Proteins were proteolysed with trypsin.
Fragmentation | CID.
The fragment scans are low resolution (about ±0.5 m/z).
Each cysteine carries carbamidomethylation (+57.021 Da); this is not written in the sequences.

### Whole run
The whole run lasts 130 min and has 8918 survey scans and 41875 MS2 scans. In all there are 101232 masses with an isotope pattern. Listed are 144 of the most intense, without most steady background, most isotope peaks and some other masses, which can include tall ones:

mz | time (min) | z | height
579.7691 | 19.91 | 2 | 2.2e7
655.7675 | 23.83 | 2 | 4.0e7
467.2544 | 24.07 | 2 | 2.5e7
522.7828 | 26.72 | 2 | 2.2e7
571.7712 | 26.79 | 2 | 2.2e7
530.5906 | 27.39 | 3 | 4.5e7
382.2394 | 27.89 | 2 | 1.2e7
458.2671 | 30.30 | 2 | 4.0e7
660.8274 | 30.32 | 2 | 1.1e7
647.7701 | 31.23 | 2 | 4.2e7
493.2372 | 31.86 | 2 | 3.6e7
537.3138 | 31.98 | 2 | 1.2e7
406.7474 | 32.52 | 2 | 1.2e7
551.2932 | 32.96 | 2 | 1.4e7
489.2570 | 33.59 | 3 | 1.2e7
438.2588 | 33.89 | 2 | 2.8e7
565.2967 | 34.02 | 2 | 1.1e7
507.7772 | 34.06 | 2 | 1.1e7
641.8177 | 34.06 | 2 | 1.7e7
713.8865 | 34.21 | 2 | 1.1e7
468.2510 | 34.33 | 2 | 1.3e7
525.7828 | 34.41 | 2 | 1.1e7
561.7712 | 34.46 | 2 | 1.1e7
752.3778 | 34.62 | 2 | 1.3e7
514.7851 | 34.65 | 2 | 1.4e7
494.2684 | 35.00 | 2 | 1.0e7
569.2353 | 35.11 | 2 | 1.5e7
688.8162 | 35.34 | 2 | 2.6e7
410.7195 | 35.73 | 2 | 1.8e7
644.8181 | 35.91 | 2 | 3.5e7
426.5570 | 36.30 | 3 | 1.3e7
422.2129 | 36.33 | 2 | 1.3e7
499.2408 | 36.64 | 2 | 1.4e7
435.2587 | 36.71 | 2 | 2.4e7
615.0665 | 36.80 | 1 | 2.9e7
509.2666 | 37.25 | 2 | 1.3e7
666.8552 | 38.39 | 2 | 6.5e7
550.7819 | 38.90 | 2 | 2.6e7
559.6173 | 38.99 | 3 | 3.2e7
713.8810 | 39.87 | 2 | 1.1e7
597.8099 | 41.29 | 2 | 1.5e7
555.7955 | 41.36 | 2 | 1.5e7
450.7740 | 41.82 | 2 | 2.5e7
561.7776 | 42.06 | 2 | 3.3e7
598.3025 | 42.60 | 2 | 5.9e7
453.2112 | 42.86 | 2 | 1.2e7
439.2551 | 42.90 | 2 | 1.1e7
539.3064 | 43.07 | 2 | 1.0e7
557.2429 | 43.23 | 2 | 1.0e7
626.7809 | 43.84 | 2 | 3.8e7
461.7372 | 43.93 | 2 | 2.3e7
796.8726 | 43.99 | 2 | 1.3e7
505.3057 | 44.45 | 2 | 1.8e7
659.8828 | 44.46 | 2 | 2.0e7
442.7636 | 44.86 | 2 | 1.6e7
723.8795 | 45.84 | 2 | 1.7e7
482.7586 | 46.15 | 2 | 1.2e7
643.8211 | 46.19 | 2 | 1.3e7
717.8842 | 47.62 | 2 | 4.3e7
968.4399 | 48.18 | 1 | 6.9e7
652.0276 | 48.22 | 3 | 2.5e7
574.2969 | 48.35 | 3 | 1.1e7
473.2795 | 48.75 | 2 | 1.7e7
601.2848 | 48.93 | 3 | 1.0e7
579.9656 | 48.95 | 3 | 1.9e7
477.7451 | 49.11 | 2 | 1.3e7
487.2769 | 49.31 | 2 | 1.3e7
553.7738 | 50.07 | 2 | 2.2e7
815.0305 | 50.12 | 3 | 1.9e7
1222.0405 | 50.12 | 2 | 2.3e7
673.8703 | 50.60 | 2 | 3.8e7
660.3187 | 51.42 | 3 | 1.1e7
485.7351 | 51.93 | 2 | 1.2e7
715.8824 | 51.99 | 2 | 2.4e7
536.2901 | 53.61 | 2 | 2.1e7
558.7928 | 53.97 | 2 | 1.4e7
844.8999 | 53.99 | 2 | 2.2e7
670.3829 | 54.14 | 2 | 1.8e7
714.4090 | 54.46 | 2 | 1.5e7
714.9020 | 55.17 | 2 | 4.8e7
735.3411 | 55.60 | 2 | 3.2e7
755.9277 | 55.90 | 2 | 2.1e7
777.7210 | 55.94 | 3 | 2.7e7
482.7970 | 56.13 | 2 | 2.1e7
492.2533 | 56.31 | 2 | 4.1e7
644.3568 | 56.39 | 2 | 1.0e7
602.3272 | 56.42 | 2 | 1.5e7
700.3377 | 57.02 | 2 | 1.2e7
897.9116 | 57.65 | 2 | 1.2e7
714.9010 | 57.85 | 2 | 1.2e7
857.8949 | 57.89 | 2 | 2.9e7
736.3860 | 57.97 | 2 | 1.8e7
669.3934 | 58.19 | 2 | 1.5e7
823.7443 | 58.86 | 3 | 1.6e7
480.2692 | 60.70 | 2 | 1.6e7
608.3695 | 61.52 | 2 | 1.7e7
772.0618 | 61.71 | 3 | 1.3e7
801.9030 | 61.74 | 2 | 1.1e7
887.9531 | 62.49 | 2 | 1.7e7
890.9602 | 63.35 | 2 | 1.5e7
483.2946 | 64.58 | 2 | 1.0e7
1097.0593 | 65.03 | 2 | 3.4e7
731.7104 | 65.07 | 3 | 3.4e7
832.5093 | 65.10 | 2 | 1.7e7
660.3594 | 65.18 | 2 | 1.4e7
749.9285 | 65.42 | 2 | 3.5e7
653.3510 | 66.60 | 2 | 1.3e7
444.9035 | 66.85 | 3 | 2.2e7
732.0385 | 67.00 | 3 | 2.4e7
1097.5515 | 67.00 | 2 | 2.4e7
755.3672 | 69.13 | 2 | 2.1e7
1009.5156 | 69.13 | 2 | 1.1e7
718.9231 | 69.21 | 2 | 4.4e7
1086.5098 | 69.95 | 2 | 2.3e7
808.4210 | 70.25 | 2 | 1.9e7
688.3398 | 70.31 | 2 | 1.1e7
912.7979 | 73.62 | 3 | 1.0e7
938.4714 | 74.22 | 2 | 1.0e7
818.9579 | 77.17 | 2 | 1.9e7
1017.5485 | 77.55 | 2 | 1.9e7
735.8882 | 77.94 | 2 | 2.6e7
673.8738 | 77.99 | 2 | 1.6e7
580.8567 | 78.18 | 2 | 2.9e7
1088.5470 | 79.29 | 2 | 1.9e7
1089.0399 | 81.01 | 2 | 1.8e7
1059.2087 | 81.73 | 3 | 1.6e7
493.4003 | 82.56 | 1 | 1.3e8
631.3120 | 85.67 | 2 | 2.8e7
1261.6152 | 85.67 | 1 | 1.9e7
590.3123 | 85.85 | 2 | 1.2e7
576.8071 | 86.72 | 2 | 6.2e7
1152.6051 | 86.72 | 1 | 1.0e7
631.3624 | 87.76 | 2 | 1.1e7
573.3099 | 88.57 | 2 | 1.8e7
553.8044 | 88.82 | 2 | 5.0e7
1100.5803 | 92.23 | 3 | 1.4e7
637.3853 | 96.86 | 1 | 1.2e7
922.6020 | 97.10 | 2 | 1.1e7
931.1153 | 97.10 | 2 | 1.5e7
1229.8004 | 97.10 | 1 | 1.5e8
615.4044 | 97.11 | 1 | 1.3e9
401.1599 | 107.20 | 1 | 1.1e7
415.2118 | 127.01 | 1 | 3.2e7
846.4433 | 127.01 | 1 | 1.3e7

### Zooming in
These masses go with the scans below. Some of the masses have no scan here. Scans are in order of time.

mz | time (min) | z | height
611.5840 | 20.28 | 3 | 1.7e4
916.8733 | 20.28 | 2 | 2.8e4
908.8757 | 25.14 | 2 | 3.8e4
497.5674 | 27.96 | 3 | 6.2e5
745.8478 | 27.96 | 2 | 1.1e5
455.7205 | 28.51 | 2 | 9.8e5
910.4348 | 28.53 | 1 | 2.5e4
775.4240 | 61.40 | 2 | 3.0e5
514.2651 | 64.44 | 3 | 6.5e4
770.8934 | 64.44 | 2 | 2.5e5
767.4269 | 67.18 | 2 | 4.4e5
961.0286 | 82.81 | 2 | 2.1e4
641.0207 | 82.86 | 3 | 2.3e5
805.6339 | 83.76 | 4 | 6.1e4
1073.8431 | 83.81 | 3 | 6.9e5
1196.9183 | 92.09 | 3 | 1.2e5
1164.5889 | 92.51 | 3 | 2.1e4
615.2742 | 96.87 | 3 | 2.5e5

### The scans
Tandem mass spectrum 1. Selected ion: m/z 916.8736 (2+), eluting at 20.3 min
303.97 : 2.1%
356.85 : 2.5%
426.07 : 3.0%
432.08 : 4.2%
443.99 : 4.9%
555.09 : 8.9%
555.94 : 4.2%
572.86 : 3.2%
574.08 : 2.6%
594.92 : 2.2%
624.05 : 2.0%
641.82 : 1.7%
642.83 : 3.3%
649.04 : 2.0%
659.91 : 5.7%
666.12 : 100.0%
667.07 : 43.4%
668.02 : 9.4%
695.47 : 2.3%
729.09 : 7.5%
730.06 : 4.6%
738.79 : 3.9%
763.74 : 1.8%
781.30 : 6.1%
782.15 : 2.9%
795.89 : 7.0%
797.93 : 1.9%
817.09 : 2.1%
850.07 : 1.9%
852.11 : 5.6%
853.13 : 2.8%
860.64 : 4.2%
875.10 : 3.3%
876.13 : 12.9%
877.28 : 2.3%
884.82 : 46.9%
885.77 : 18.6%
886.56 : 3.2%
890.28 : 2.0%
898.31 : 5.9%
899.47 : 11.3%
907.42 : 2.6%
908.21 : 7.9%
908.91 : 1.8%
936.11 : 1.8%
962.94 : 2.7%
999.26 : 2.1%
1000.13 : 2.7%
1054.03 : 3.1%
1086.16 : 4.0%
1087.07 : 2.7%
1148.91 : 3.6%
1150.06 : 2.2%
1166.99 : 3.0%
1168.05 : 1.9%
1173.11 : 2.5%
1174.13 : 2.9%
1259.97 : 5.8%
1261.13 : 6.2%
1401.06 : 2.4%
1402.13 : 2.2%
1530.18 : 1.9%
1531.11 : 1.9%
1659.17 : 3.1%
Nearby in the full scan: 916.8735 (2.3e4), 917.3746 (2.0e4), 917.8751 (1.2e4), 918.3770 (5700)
Marked peaks: 303.97 y(2) | 356.85 b(3) | 426.07 b(4)-H2O | 432.08 y(3) | 443.99 b(4) | 555.09 b(5)-H2O | 572.86 b(5) | 649.04 y(5)-NH3 | 659.91 b(6) | 666.12 y(5) | 667.07 y(5) M+1 | 729.09 b(7)-H2O | 738.79 y(13)^2 | 781.30 y(6) | 782.15 y(6) M+1 | 795.89 y(14)^2 | 817.09 b(8)-NH3 | 852.11 y(7) | 853.13 y(7) M+1 | 999.26 y(8) | 1086.16 y(9) | 1087.07 y(9) M+1
Assignment: [Acetyl]-AENSESSSM[Oxidation]ADPHQER [almost certain, 99%]

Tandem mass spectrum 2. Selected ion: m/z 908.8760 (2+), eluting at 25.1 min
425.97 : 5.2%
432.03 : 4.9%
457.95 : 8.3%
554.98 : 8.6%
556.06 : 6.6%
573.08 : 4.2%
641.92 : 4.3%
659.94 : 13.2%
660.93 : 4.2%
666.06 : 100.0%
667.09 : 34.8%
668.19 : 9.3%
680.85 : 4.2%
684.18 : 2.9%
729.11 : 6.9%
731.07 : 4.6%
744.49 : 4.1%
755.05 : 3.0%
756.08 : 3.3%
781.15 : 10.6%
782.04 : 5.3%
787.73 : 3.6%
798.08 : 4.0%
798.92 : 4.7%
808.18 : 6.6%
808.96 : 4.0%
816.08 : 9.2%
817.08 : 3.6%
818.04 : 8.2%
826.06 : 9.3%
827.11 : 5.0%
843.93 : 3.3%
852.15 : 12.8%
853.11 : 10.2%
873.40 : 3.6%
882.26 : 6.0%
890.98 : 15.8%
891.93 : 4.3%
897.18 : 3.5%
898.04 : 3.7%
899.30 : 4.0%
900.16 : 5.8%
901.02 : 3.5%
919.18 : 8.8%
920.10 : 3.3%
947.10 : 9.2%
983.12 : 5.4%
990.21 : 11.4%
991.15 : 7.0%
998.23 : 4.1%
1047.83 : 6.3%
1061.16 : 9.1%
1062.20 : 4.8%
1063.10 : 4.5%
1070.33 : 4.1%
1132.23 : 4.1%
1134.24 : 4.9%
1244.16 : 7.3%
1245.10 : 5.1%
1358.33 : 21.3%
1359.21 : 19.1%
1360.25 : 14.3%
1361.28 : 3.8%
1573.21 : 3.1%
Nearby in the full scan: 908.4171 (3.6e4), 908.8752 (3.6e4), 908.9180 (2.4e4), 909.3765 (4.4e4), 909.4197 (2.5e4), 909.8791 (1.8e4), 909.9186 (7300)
Compared with scan 1, this peptide measures about 16.00 Da lighter. Recurring here: scan 1's b(5), b(6), y(3), y(5), y(6) and y(7). Shifted by that mass, divided by the ion's charge: that scan's y(8) to 983.12, y(9) to 1070.33, y(14)^2 to 787.73.
Marked peaks: 425.97 b(4)-H2O | 432.03 y(3) | 554.98 b(5)-H2O | 573.08 b(5) | 641.92 b(6)-H2O | 659.94 b(6) | 660.93 b(6) M+1 | 666.06 y(5) | 667.09 y(5) M+1 | 729.11 b(7)-H2O | 781.15 y(6) | 782.04 y(6) M+1 | 787.73 y(14)^2 | 816.08 b(8)-H2O | 852.15 y(7) | 947.10 b(9)-H2O | 983.12 y(8) | 1070.33 y(9) | 1134.24 b(11)-NH3
Assignment: [Acetyl]-AENSESSSMADPHQER [almost certain, 99%]

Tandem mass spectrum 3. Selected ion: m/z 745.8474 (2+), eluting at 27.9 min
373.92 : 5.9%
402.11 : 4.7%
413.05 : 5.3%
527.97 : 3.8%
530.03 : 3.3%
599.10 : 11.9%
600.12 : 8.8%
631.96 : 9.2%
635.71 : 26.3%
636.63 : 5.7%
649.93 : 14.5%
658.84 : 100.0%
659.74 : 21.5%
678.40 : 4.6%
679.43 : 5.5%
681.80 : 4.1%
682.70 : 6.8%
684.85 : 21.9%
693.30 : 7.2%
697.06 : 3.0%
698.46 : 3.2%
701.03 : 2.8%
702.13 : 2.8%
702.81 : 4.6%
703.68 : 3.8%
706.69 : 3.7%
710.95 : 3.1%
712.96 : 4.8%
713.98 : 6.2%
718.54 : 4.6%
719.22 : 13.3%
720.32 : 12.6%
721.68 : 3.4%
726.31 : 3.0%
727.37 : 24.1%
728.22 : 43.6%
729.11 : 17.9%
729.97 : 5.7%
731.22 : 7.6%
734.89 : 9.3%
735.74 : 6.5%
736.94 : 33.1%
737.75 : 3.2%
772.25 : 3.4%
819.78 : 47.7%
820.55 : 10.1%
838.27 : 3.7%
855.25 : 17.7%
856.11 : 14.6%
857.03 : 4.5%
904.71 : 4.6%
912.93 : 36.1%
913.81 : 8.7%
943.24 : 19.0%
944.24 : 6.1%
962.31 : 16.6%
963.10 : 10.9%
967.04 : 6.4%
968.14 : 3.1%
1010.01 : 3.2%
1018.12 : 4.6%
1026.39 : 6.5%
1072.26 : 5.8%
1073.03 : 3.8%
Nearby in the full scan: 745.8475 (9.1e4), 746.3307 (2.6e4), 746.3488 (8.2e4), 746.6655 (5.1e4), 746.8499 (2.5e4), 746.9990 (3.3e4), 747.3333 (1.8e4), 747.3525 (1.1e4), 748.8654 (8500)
Marked peaks: 402.11 y(3) | 530.03 b(5)-H2O | 631.96 y(5) | 658.84 y(11)^2 or b(12)^2 | 719.22 y(6) | 736.94 precursor-H2O^2 | 772.25 b(7) | 838.27 y(7)-H2O | 943.24 y(8) | 944.24 y(8) M+1
Assignment: SSPFESHSTENLR [almost certain, 99%]

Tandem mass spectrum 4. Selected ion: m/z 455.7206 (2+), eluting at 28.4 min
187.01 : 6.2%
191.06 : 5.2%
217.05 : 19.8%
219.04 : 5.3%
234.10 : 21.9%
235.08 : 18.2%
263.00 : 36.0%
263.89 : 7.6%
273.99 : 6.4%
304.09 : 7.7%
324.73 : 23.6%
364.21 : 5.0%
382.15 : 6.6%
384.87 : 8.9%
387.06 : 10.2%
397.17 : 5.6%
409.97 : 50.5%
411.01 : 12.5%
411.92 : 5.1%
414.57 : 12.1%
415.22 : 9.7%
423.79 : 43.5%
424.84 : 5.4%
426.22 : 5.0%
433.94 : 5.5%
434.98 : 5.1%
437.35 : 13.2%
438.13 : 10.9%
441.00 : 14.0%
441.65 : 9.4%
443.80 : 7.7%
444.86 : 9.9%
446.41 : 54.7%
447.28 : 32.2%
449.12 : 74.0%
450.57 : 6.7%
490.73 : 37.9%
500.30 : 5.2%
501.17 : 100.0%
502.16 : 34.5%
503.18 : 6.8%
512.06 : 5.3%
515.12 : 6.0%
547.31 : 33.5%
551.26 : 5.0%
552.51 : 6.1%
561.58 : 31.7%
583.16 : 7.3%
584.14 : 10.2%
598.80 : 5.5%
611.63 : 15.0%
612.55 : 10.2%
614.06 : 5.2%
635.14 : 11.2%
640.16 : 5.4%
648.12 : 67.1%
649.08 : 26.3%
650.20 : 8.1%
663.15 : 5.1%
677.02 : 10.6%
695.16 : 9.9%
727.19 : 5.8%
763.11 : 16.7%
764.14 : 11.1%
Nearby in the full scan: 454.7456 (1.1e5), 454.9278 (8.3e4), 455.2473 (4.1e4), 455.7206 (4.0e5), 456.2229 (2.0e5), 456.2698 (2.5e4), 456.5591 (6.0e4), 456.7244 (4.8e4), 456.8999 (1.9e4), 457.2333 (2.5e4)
Marked peaks: 217.05 y(2)-NH3 | 234.10 y(2) | 263.00 b(2) | 324.73 y(6)^2 | 387.06 y(4)-NH3 | 409.97 b(3) | 411.01 b(3) M+1 | 446.41 precursor-H2O^2 | 501.17 y(5) | 502.16 y(5) M+1 | 648.12 y(6) | 649.08 y(6) M+1 | 677.02 b(6) | 763.11 y(7)
Assignment: FDM[Oxidation]PGLSK [highly likely, 95%]

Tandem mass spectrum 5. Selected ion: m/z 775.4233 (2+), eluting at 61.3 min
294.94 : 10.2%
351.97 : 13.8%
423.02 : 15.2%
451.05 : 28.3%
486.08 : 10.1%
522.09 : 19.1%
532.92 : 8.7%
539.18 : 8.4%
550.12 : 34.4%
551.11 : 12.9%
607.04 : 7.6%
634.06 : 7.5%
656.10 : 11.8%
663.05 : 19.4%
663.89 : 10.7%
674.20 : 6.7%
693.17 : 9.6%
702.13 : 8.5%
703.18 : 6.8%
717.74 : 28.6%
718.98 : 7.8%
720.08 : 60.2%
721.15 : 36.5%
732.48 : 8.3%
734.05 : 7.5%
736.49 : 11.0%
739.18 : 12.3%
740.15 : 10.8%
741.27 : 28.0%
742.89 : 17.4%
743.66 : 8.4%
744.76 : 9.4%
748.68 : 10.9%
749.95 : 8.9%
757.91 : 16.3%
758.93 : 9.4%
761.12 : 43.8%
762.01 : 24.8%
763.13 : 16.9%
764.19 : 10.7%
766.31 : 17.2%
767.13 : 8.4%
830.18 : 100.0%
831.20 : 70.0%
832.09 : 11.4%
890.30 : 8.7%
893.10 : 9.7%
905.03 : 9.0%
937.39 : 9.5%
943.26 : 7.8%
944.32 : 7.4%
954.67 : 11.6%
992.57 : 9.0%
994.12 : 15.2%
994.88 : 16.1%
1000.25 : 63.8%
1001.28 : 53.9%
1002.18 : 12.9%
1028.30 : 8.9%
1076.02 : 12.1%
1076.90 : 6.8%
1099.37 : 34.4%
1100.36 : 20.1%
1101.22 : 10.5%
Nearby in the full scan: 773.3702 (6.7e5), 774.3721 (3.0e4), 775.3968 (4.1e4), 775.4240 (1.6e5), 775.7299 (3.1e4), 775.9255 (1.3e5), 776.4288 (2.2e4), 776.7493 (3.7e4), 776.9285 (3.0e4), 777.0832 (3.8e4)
Marked peaks: 294.94 b(2) | 351.97 b(3) | 423.02 a(4) | 451.05 b(4) | 522.09 a(5) | 532.92 y(5) | 550.12 b(5) | 551.11 b(5) M+1 | 607.04 b(6) | 634.06 y(6) | 720.08 b(7) | 721.15 b(7) M+1 | 766.31 precursor-H2O^2 | 830.18 y(8) | 943.26 y(9) | 1000.25 y(10) | 1099.37 y(11) | 1100.36 y(11) M+1
Assignment: M[Oxidation]FGVVGIPVTSVATR [almost certain, 99%]

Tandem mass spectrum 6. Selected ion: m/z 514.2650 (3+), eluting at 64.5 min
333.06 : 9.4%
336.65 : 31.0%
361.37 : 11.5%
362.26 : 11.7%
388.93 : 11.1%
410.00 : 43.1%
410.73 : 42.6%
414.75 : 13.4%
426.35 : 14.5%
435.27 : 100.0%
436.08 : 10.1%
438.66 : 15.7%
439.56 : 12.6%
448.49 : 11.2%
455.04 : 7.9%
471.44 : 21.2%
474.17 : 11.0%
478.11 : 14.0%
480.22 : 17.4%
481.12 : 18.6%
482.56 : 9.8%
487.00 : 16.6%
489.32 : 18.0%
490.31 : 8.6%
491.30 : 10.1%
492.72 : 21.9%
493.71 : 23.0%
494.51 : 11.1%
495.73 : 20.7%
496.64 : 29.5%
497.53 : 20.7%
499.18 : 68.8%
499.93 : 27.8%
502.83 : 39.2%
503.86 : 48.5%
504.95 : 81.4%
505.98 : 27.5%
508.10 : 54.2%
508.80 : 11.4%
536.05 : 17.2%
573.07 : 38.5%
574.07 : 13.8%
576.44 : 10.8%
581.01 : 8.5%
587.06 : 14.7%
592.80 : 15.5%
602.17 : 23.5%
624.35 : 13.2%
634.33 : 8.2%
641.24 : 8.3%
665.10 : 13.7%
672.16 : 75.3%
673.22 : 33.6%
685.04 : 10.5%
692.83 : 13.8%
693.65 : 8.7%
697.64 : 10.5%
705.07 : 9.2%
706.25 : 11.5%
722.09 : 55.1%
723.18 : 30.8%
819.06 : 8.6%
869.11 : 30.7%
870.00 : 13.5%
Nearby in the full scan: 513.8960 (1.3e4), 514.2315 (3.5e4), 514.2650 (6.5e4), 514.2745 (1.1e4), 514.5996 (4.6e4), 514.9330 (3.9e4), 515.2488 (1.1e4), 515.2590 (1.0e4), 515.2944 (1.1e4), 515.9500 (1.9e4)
Marked peaks: 336.65 b(6)^2 | 388.93 y(3) | 410.00 b(7)^2 | 435.27 y(7)^2 | 438.66 b(8)^2 | 502.83 b(9)^2 | 508.10 precursor-H2O^3 | 536.05 y(4) | 573.07 b(5) | 574.07 b(5) M+1 | 665.10 y(5) | 672.16 b(6) | 673.22 b(6) M+1 | 697.64 b(12)^2 | 722.09 y(6) or y(12)^2 | 869.11 y(7) | 870.00 y(7) M+1
Assignment: PVVYNVFGEFQNK [almost certain, 99%]

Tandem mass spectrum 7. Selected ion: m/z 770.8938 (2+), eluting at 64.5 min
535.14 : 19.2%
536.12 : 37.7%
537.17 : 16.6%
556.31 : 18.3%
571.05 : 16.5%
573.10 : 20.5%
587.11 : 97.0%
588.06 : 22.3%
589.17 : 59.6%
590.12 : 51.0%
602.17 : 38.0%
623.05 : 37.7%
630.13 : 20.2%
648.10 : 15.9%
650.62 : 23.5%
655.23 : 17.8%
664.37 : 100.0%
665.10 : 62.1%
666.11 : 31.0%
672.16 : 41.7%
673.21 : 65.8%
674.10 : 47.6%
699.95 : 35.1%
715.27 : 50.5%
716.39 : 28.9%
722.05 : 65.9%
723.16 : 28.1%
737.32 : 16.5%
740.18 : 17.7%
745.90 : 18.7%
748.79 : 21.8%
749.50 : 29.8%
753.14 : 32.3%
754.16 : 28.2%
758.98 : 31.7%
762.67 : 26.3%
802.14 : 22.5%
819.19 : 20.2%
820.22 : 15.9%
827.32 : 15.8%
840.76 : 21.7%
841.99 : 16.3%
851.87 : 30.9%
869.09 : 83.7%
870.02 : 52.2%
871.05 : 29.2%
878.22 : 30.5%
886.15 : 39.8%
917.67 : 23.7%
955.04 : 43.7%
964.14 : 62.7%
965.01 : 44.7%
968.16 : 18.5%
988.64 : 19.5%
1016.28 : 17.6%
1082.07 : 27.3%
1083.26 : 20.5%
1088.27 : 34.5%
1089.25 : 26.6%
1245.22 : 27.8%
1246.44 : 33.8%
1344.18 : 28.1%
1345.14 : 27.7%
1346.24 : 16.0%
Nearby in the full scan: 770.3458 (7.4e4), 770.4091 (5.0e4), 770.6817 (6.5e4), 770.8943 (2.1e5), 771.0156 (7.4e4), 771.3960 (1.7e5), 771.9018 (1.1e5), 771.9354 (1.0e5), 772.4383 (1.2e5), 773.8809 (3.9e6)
The same neutral mass as scan 6, at another charge and at about the same time. Recurring here: scan 6's b(5), b(6), y(4), y(5) and y(7).
Marked peaks: 536.12 y(4) | 537.17 y(4) M+1 | 573.10 b(5) | 623.05 y(10)^2 | 648.10 y(5)-NH3 | 655.23 b(6)-NH3 | 665.10 y(5) | 666.11 y(5) M+1 | 672.16 b(6) | 722.05 y(6) | 723.16 y(6) M+1 | 802.14 b(7)-NH3 | 819.19 b(7) | 869.09 y(7) | 870.02 y(7) M+1 | 968.16 y(8)
Assignment: PVVYNVFGEFQNK [almost certain, 99%]

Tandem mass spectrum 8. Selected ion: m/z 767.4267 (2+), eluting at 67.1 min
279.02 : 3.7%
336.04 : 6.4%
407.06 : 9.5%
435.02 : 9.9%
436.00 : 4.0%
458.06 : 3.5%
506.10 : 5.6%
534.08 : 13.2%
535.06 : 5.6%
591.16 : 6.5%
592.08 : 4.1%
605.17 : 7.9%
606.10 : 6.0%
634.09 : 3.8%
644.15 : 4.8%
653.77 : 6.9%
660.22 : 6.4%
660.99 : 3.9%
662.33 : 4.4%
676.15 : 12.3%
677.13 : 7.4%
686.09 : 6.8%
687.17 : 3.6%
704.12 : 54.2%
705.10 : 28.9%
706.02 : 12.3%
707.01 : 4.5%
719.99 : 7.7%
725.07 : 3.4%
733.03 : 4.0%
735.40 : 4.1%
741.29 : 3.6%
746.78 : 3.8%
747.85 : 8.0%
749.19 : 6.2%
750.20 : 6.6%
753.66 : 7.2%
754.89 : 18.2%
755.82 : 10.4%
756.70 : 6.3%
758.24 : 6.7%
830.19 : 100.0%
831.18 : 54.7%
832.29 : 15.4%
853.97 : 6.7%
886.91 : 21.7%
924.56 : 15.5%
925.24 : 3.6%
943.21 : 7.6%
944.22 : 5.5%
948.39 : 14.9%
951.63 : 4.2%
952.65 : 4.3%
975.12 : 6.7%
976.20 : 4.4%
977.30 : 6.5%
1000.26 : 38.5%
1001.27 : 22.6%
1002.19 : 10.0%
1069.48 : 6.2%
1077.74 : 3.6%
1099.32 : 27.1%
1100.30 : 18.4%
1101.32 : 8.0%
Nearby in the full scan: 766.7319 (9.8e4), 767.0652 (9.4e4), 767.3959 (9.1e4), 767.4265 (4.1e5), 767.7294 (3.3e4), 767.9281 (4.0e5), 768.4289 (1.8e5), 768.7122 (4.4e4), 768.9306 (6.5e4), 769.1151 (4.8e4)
Against scan 5, this peptide measures about 15.99 Da lighter. The peaks in common include scan 5's y(6), y(8), y(9), y(10) and y(11). Moved by the same mass: that scan's b(2) to 279.02, b(3) to 336.04, b(4) to 435.02, b(5) to 534.08, b(6) to 591.16.
Marked peaks: 279.02 b(2) | 336.04 b(3) | 407.06 a(4) | 435.02 b(4) | 436.00 b(4) M+1 | 506.10 a(5) | 534.08 b(5) | 535.06 b(5) M+1 | 591.16 b(6) | 634.09 y(6) | 676.15 a(7) | 686.09 b(7)-H2O | 687.17 b(7)-H2O M+1 | 704.12 b(7) | 705.10 b(7) M+1 | 733.03 y(7) | 830.19 y(8) | 831.18 y(8) M+1 | 925.24 y(9)-H2O | 943.21 y(9) | 944.22 y(9) M+1 | 1000.26 y(10) | 1099.32 y(11) | 1100.30 y(11) M+1
Assignment: MFGVVGIPVTSVATR [almost certain, 99%]

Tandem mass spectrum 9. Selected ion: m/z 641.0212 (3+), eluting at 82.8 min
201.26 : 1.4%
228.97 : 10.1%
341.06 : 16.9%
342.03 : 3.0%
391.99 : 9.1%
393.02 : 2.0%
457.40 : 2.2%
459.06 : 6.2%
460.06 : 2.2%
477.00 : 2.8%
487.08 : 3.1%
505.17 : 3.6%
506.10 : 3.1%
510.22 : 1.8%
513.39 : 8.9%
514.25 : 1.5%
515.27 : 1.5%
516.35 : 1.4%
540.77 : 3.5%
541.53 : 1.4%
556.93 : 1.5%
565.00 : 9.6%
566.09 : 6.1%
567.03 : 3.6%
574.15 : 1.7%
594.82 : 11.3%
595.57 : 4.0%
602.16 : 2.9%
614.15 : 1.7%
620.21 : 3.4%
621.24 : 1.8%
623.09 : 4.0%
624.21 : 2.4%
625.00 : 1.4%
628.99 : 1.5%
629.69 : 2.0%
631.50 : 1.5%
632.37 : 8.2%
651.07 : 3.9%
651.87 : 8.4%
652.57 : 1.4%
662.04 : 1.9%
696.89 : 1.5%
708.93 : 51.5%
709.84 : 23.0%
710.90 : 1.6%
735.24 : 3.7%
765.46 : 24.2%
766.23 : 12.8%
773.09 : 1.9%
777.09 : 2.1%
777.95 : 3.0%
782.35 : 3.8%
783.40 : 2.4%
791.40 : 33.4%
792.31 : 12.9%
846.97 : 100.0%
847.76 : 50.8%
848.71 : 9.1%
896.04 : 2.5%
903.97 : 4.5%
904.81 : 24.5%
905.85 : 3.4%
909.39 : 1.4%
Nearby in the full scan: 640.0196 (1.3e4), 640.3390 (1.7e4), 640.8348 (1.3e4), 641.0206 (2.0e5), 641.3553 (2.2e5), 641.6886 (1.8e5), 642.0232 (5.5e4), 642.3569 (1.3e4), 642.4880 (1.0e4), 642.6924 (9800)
Marked peaks: 228.97 b(2) | 391.99 b(3) | 393.02 b(3) M+1 | 513.39 y(9)^2 | 565.00 y(14)^3 | 594.82 y(10)^2 | 620.21 b(5) | 621.24 b(5) M+1 | 651.87 y(11)^2 | 708.93 y(12)^2 | 765.46 y(13)^2 | 846.97 y(14)^2 | 904.81 y(15)^2
Assignment: LDYLDLYLIHFPVATK [almost certain, 99%]

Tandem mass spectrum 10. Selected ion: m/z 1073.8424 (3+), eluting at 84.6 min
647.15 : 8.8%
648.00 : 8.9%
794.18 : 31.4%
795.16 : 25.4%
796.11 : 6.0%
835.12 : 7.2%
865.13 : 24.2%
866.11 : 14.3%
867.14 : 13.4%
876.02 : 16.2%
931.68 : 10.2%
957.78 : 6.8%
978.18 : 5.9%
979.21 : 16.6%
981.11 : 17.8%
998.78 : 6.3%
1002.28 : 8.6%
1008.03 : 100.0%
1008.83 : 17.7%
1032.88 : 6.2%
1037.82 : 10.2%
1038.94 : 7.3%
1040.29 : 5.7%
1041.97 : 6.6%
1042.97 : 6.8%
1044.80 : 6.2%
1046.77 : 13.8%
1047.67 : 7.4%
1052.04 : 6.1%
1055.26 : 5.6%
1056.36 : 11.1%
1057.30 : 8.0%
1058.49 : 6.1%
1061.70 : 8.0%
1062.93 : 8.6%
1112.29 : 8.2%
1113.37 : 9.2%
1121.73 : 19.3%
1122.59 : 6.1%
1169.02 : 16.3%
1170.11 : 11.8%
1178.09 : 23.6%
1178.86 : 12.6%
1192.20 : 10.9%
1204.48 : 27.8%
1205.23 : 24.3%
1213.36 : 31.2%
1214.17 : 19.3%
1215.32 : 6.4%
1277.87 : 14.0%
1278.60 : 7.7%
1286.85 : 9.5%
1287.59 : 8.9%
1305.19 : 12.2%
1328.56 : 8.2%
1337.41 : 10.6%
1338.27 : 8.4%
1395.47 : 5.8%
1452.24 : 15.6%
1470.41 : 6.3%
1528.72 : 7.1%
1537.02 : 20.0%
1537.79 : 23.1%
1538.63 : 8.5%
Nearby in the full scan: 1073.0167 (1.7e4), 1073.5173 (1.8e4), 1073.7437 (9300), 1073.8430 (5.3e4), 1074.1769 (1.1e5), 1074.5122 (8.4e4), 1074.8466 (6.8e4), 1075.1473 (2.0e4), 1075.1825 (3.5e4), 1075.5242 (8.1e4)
Marked peaks: 647.15 y(6) | 794.18 y(7) | 957.78 b(17)^2 | 1040.29 y(28)^3 | 1042.97 y(18)^2 | 1062.93 b(19)-H2O^2 | 1121.73 b(20)^2 | 1169.02 b(21)-H2O^2 | 1178.09 b(21)^2 | 1204.48 b(12)-H2O or b(22)-H2O^2 | 1213.36 b(22)^2 | 1287.59 b(23)^2 or y(12)-H2O | 1395.47 b(25)^2 | 1452.24 b(26)^2
Assignment: TLSHDNTGPDPSWDVEYVEVIAFTDNAVK [highly likely, 90%]

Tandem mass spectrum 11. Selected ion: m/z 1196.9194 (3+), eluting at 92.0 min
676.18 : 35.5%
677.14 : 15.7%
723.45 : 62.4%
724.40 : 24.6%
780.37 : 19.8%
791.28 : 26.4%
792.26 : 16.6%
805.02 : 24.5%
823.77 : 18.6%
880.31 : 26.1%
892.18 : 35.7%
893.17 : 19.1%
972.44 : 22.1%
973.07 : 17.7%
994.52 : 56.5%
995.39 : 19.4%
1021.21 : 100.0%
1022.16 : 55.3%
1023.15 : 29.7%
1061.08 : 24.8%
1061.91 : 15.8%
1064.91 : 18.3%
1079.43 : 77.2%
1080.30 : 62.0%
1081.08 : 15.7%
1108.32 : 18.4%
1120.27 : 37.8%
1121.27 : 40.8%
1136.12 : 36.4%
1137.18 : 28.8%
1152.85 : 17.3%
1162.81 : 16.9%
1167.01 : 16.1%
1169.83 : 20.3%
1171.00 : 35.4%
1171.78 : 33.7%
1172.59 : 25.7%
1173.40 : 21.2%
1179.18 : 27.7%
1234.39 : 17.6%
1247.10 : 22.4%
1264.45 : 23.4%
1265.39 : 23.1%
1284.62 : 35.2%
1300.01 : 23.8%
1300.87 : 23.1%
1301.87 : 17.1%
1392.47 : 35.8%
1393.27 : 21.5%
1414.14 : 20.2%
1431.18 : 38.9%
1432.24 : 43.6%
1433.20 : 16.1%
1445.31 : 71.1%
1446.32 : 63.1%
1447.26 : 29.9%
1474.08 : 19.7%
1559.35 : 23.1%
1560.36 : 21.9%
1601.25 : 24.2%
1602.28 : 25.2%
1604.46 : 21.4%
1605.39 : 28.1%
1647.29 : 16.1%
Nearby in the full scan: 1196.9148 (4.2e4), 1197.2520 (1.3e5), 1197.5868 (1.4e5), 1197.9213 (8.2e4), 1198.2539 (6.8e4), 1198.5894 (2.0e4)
Marked peaks: 676.18 y(6) | 677.14 y(6) M+1 | 780.37 y(14)^2 | 791.28 y(7) | 792.26 y(7) M+1 | 805.02 b(6) | 823.77 y(15)^2 | 880.31 y(16)^2 | 892.18 y(8) | 893.17 y(8) M+1 | 973.07 b(8)-NH3 | 994.52 y(18)^2 | 1021.21 y(9) | 1022.16 y(9) M+1 | 1061.08 b(9) | 1061.91 b(9) M+1 | 1079.43 y(20)^2 | 1120.27 y(10) | 1121.27 b(21)^2 | 1136.12 y(21)^2 | 1247.10 b(11) | 1264.45 y(24)^2 | 1284.62 b(24)^2 | 1300.01 y(25)^2 | 1392.47 y(27)^2 | 1445.31 y(13) | 1446.32 y(13) M+1 | 1474.08 y(28)^2 | 1604.46 b(30)^2
Assignment: SYNYNYGQAGEALGLDLLSNPDLVETDPVVSFK [almost certain, 99%]

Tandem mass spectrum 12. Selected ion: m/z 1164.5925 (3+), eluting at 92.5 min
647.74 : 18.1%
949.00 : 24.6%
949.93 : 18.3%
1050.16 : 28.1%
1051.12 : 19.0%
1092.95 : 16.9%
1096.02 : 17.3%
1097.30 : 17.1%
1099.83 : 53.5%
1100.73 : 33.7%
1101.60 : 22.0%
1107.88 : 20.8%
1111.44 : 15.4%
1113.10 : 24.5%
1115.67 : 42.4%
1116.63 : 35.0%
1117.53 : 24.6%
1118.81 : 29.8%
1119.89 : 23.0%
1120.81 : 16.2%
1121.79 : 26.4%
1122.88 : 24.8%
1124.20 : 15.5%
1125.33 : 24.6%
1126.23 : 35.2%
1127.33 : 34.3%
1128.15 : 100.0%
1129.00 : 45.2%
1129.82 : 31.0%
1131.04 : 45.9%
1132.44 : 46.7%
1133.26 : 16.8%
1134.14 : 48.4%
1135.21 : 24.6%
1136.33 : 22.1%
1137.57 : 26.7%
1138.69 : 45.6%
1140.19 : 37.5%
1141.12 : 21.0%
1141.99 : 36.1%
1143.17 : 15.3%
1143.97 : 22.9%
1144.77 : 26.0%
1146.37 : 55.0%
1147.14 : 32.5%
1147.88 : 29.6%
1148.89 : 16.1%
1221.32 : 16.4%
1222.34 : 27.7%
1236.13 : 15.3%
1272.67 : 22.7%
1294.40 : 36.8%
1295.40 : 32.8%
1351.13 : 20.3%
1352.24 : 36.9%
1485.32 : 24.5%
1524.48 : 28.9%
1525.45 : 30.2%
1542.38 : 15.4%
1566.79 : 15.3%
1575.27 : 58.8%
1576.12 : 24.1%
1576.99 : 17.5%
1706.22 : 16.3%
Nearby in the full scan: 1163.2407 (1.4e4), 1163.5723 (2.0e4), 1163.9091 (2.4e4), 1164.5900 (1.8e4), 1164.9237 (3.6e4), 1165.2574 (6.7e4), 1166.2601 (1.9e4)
Marked peaks: 1099.83 y(19)^2 | 1272.67 b(23)^2 | 1352.24 b(24)^2 | 1575.27 b(28)^2
Assignment: YRPAVPILSVVVPVLSTDSFDWTCTDETPAR [highly likely, 90%]

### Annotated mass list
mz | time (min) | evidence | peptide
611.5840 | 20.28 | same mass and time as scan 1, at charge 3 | [Acetyl]-AENSESSSM[Oxidation]ADPHQER
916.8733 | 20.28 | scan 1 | [Acetyl]-AENSESSSM[Oxidation]ADPHQER
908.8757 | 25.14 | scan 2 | [Acetyl]-AENSESSSMADPHQER
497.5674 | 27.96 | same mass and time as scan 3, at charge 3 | SSPFESHSTENLR
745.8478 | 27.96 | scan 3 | SSPFESHSTENLR
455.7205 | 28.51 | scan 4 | FDM[Oxidation]PGLSK
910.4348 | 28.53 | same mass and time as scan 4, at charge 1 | FDM[Oxidation]PGLSK
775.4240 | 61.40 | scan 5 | M[Oxidation]FGVVGIPVTSVATR
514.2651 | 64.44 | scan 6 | PVVYNVFGEFQNK
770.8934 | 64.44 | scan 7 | PVVYNVFGEFQNK
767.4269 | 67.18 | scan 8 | MFGVVGIPVTSVATR
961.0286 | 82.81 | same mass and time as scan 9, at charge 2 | LDYLDLYLIHFPVATK
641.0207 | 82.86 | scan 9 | LDYLDLYLIHFPVATK
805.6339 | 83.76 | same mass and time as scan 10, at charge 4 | TLSHDNTGPDPSWDVEYVEVIAFTDNAVK
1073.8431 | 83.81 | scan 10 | TLSHDNTGPDPSWDVEYVEVIAFTDNAVK
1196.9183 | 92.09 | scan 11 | SYNYNYGQAGEALGLDLLSNPDLVETDPVVSFK
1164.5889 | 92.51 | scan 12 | YRPAVPILSVVVPVLSTDSFDWTCTDETPAR
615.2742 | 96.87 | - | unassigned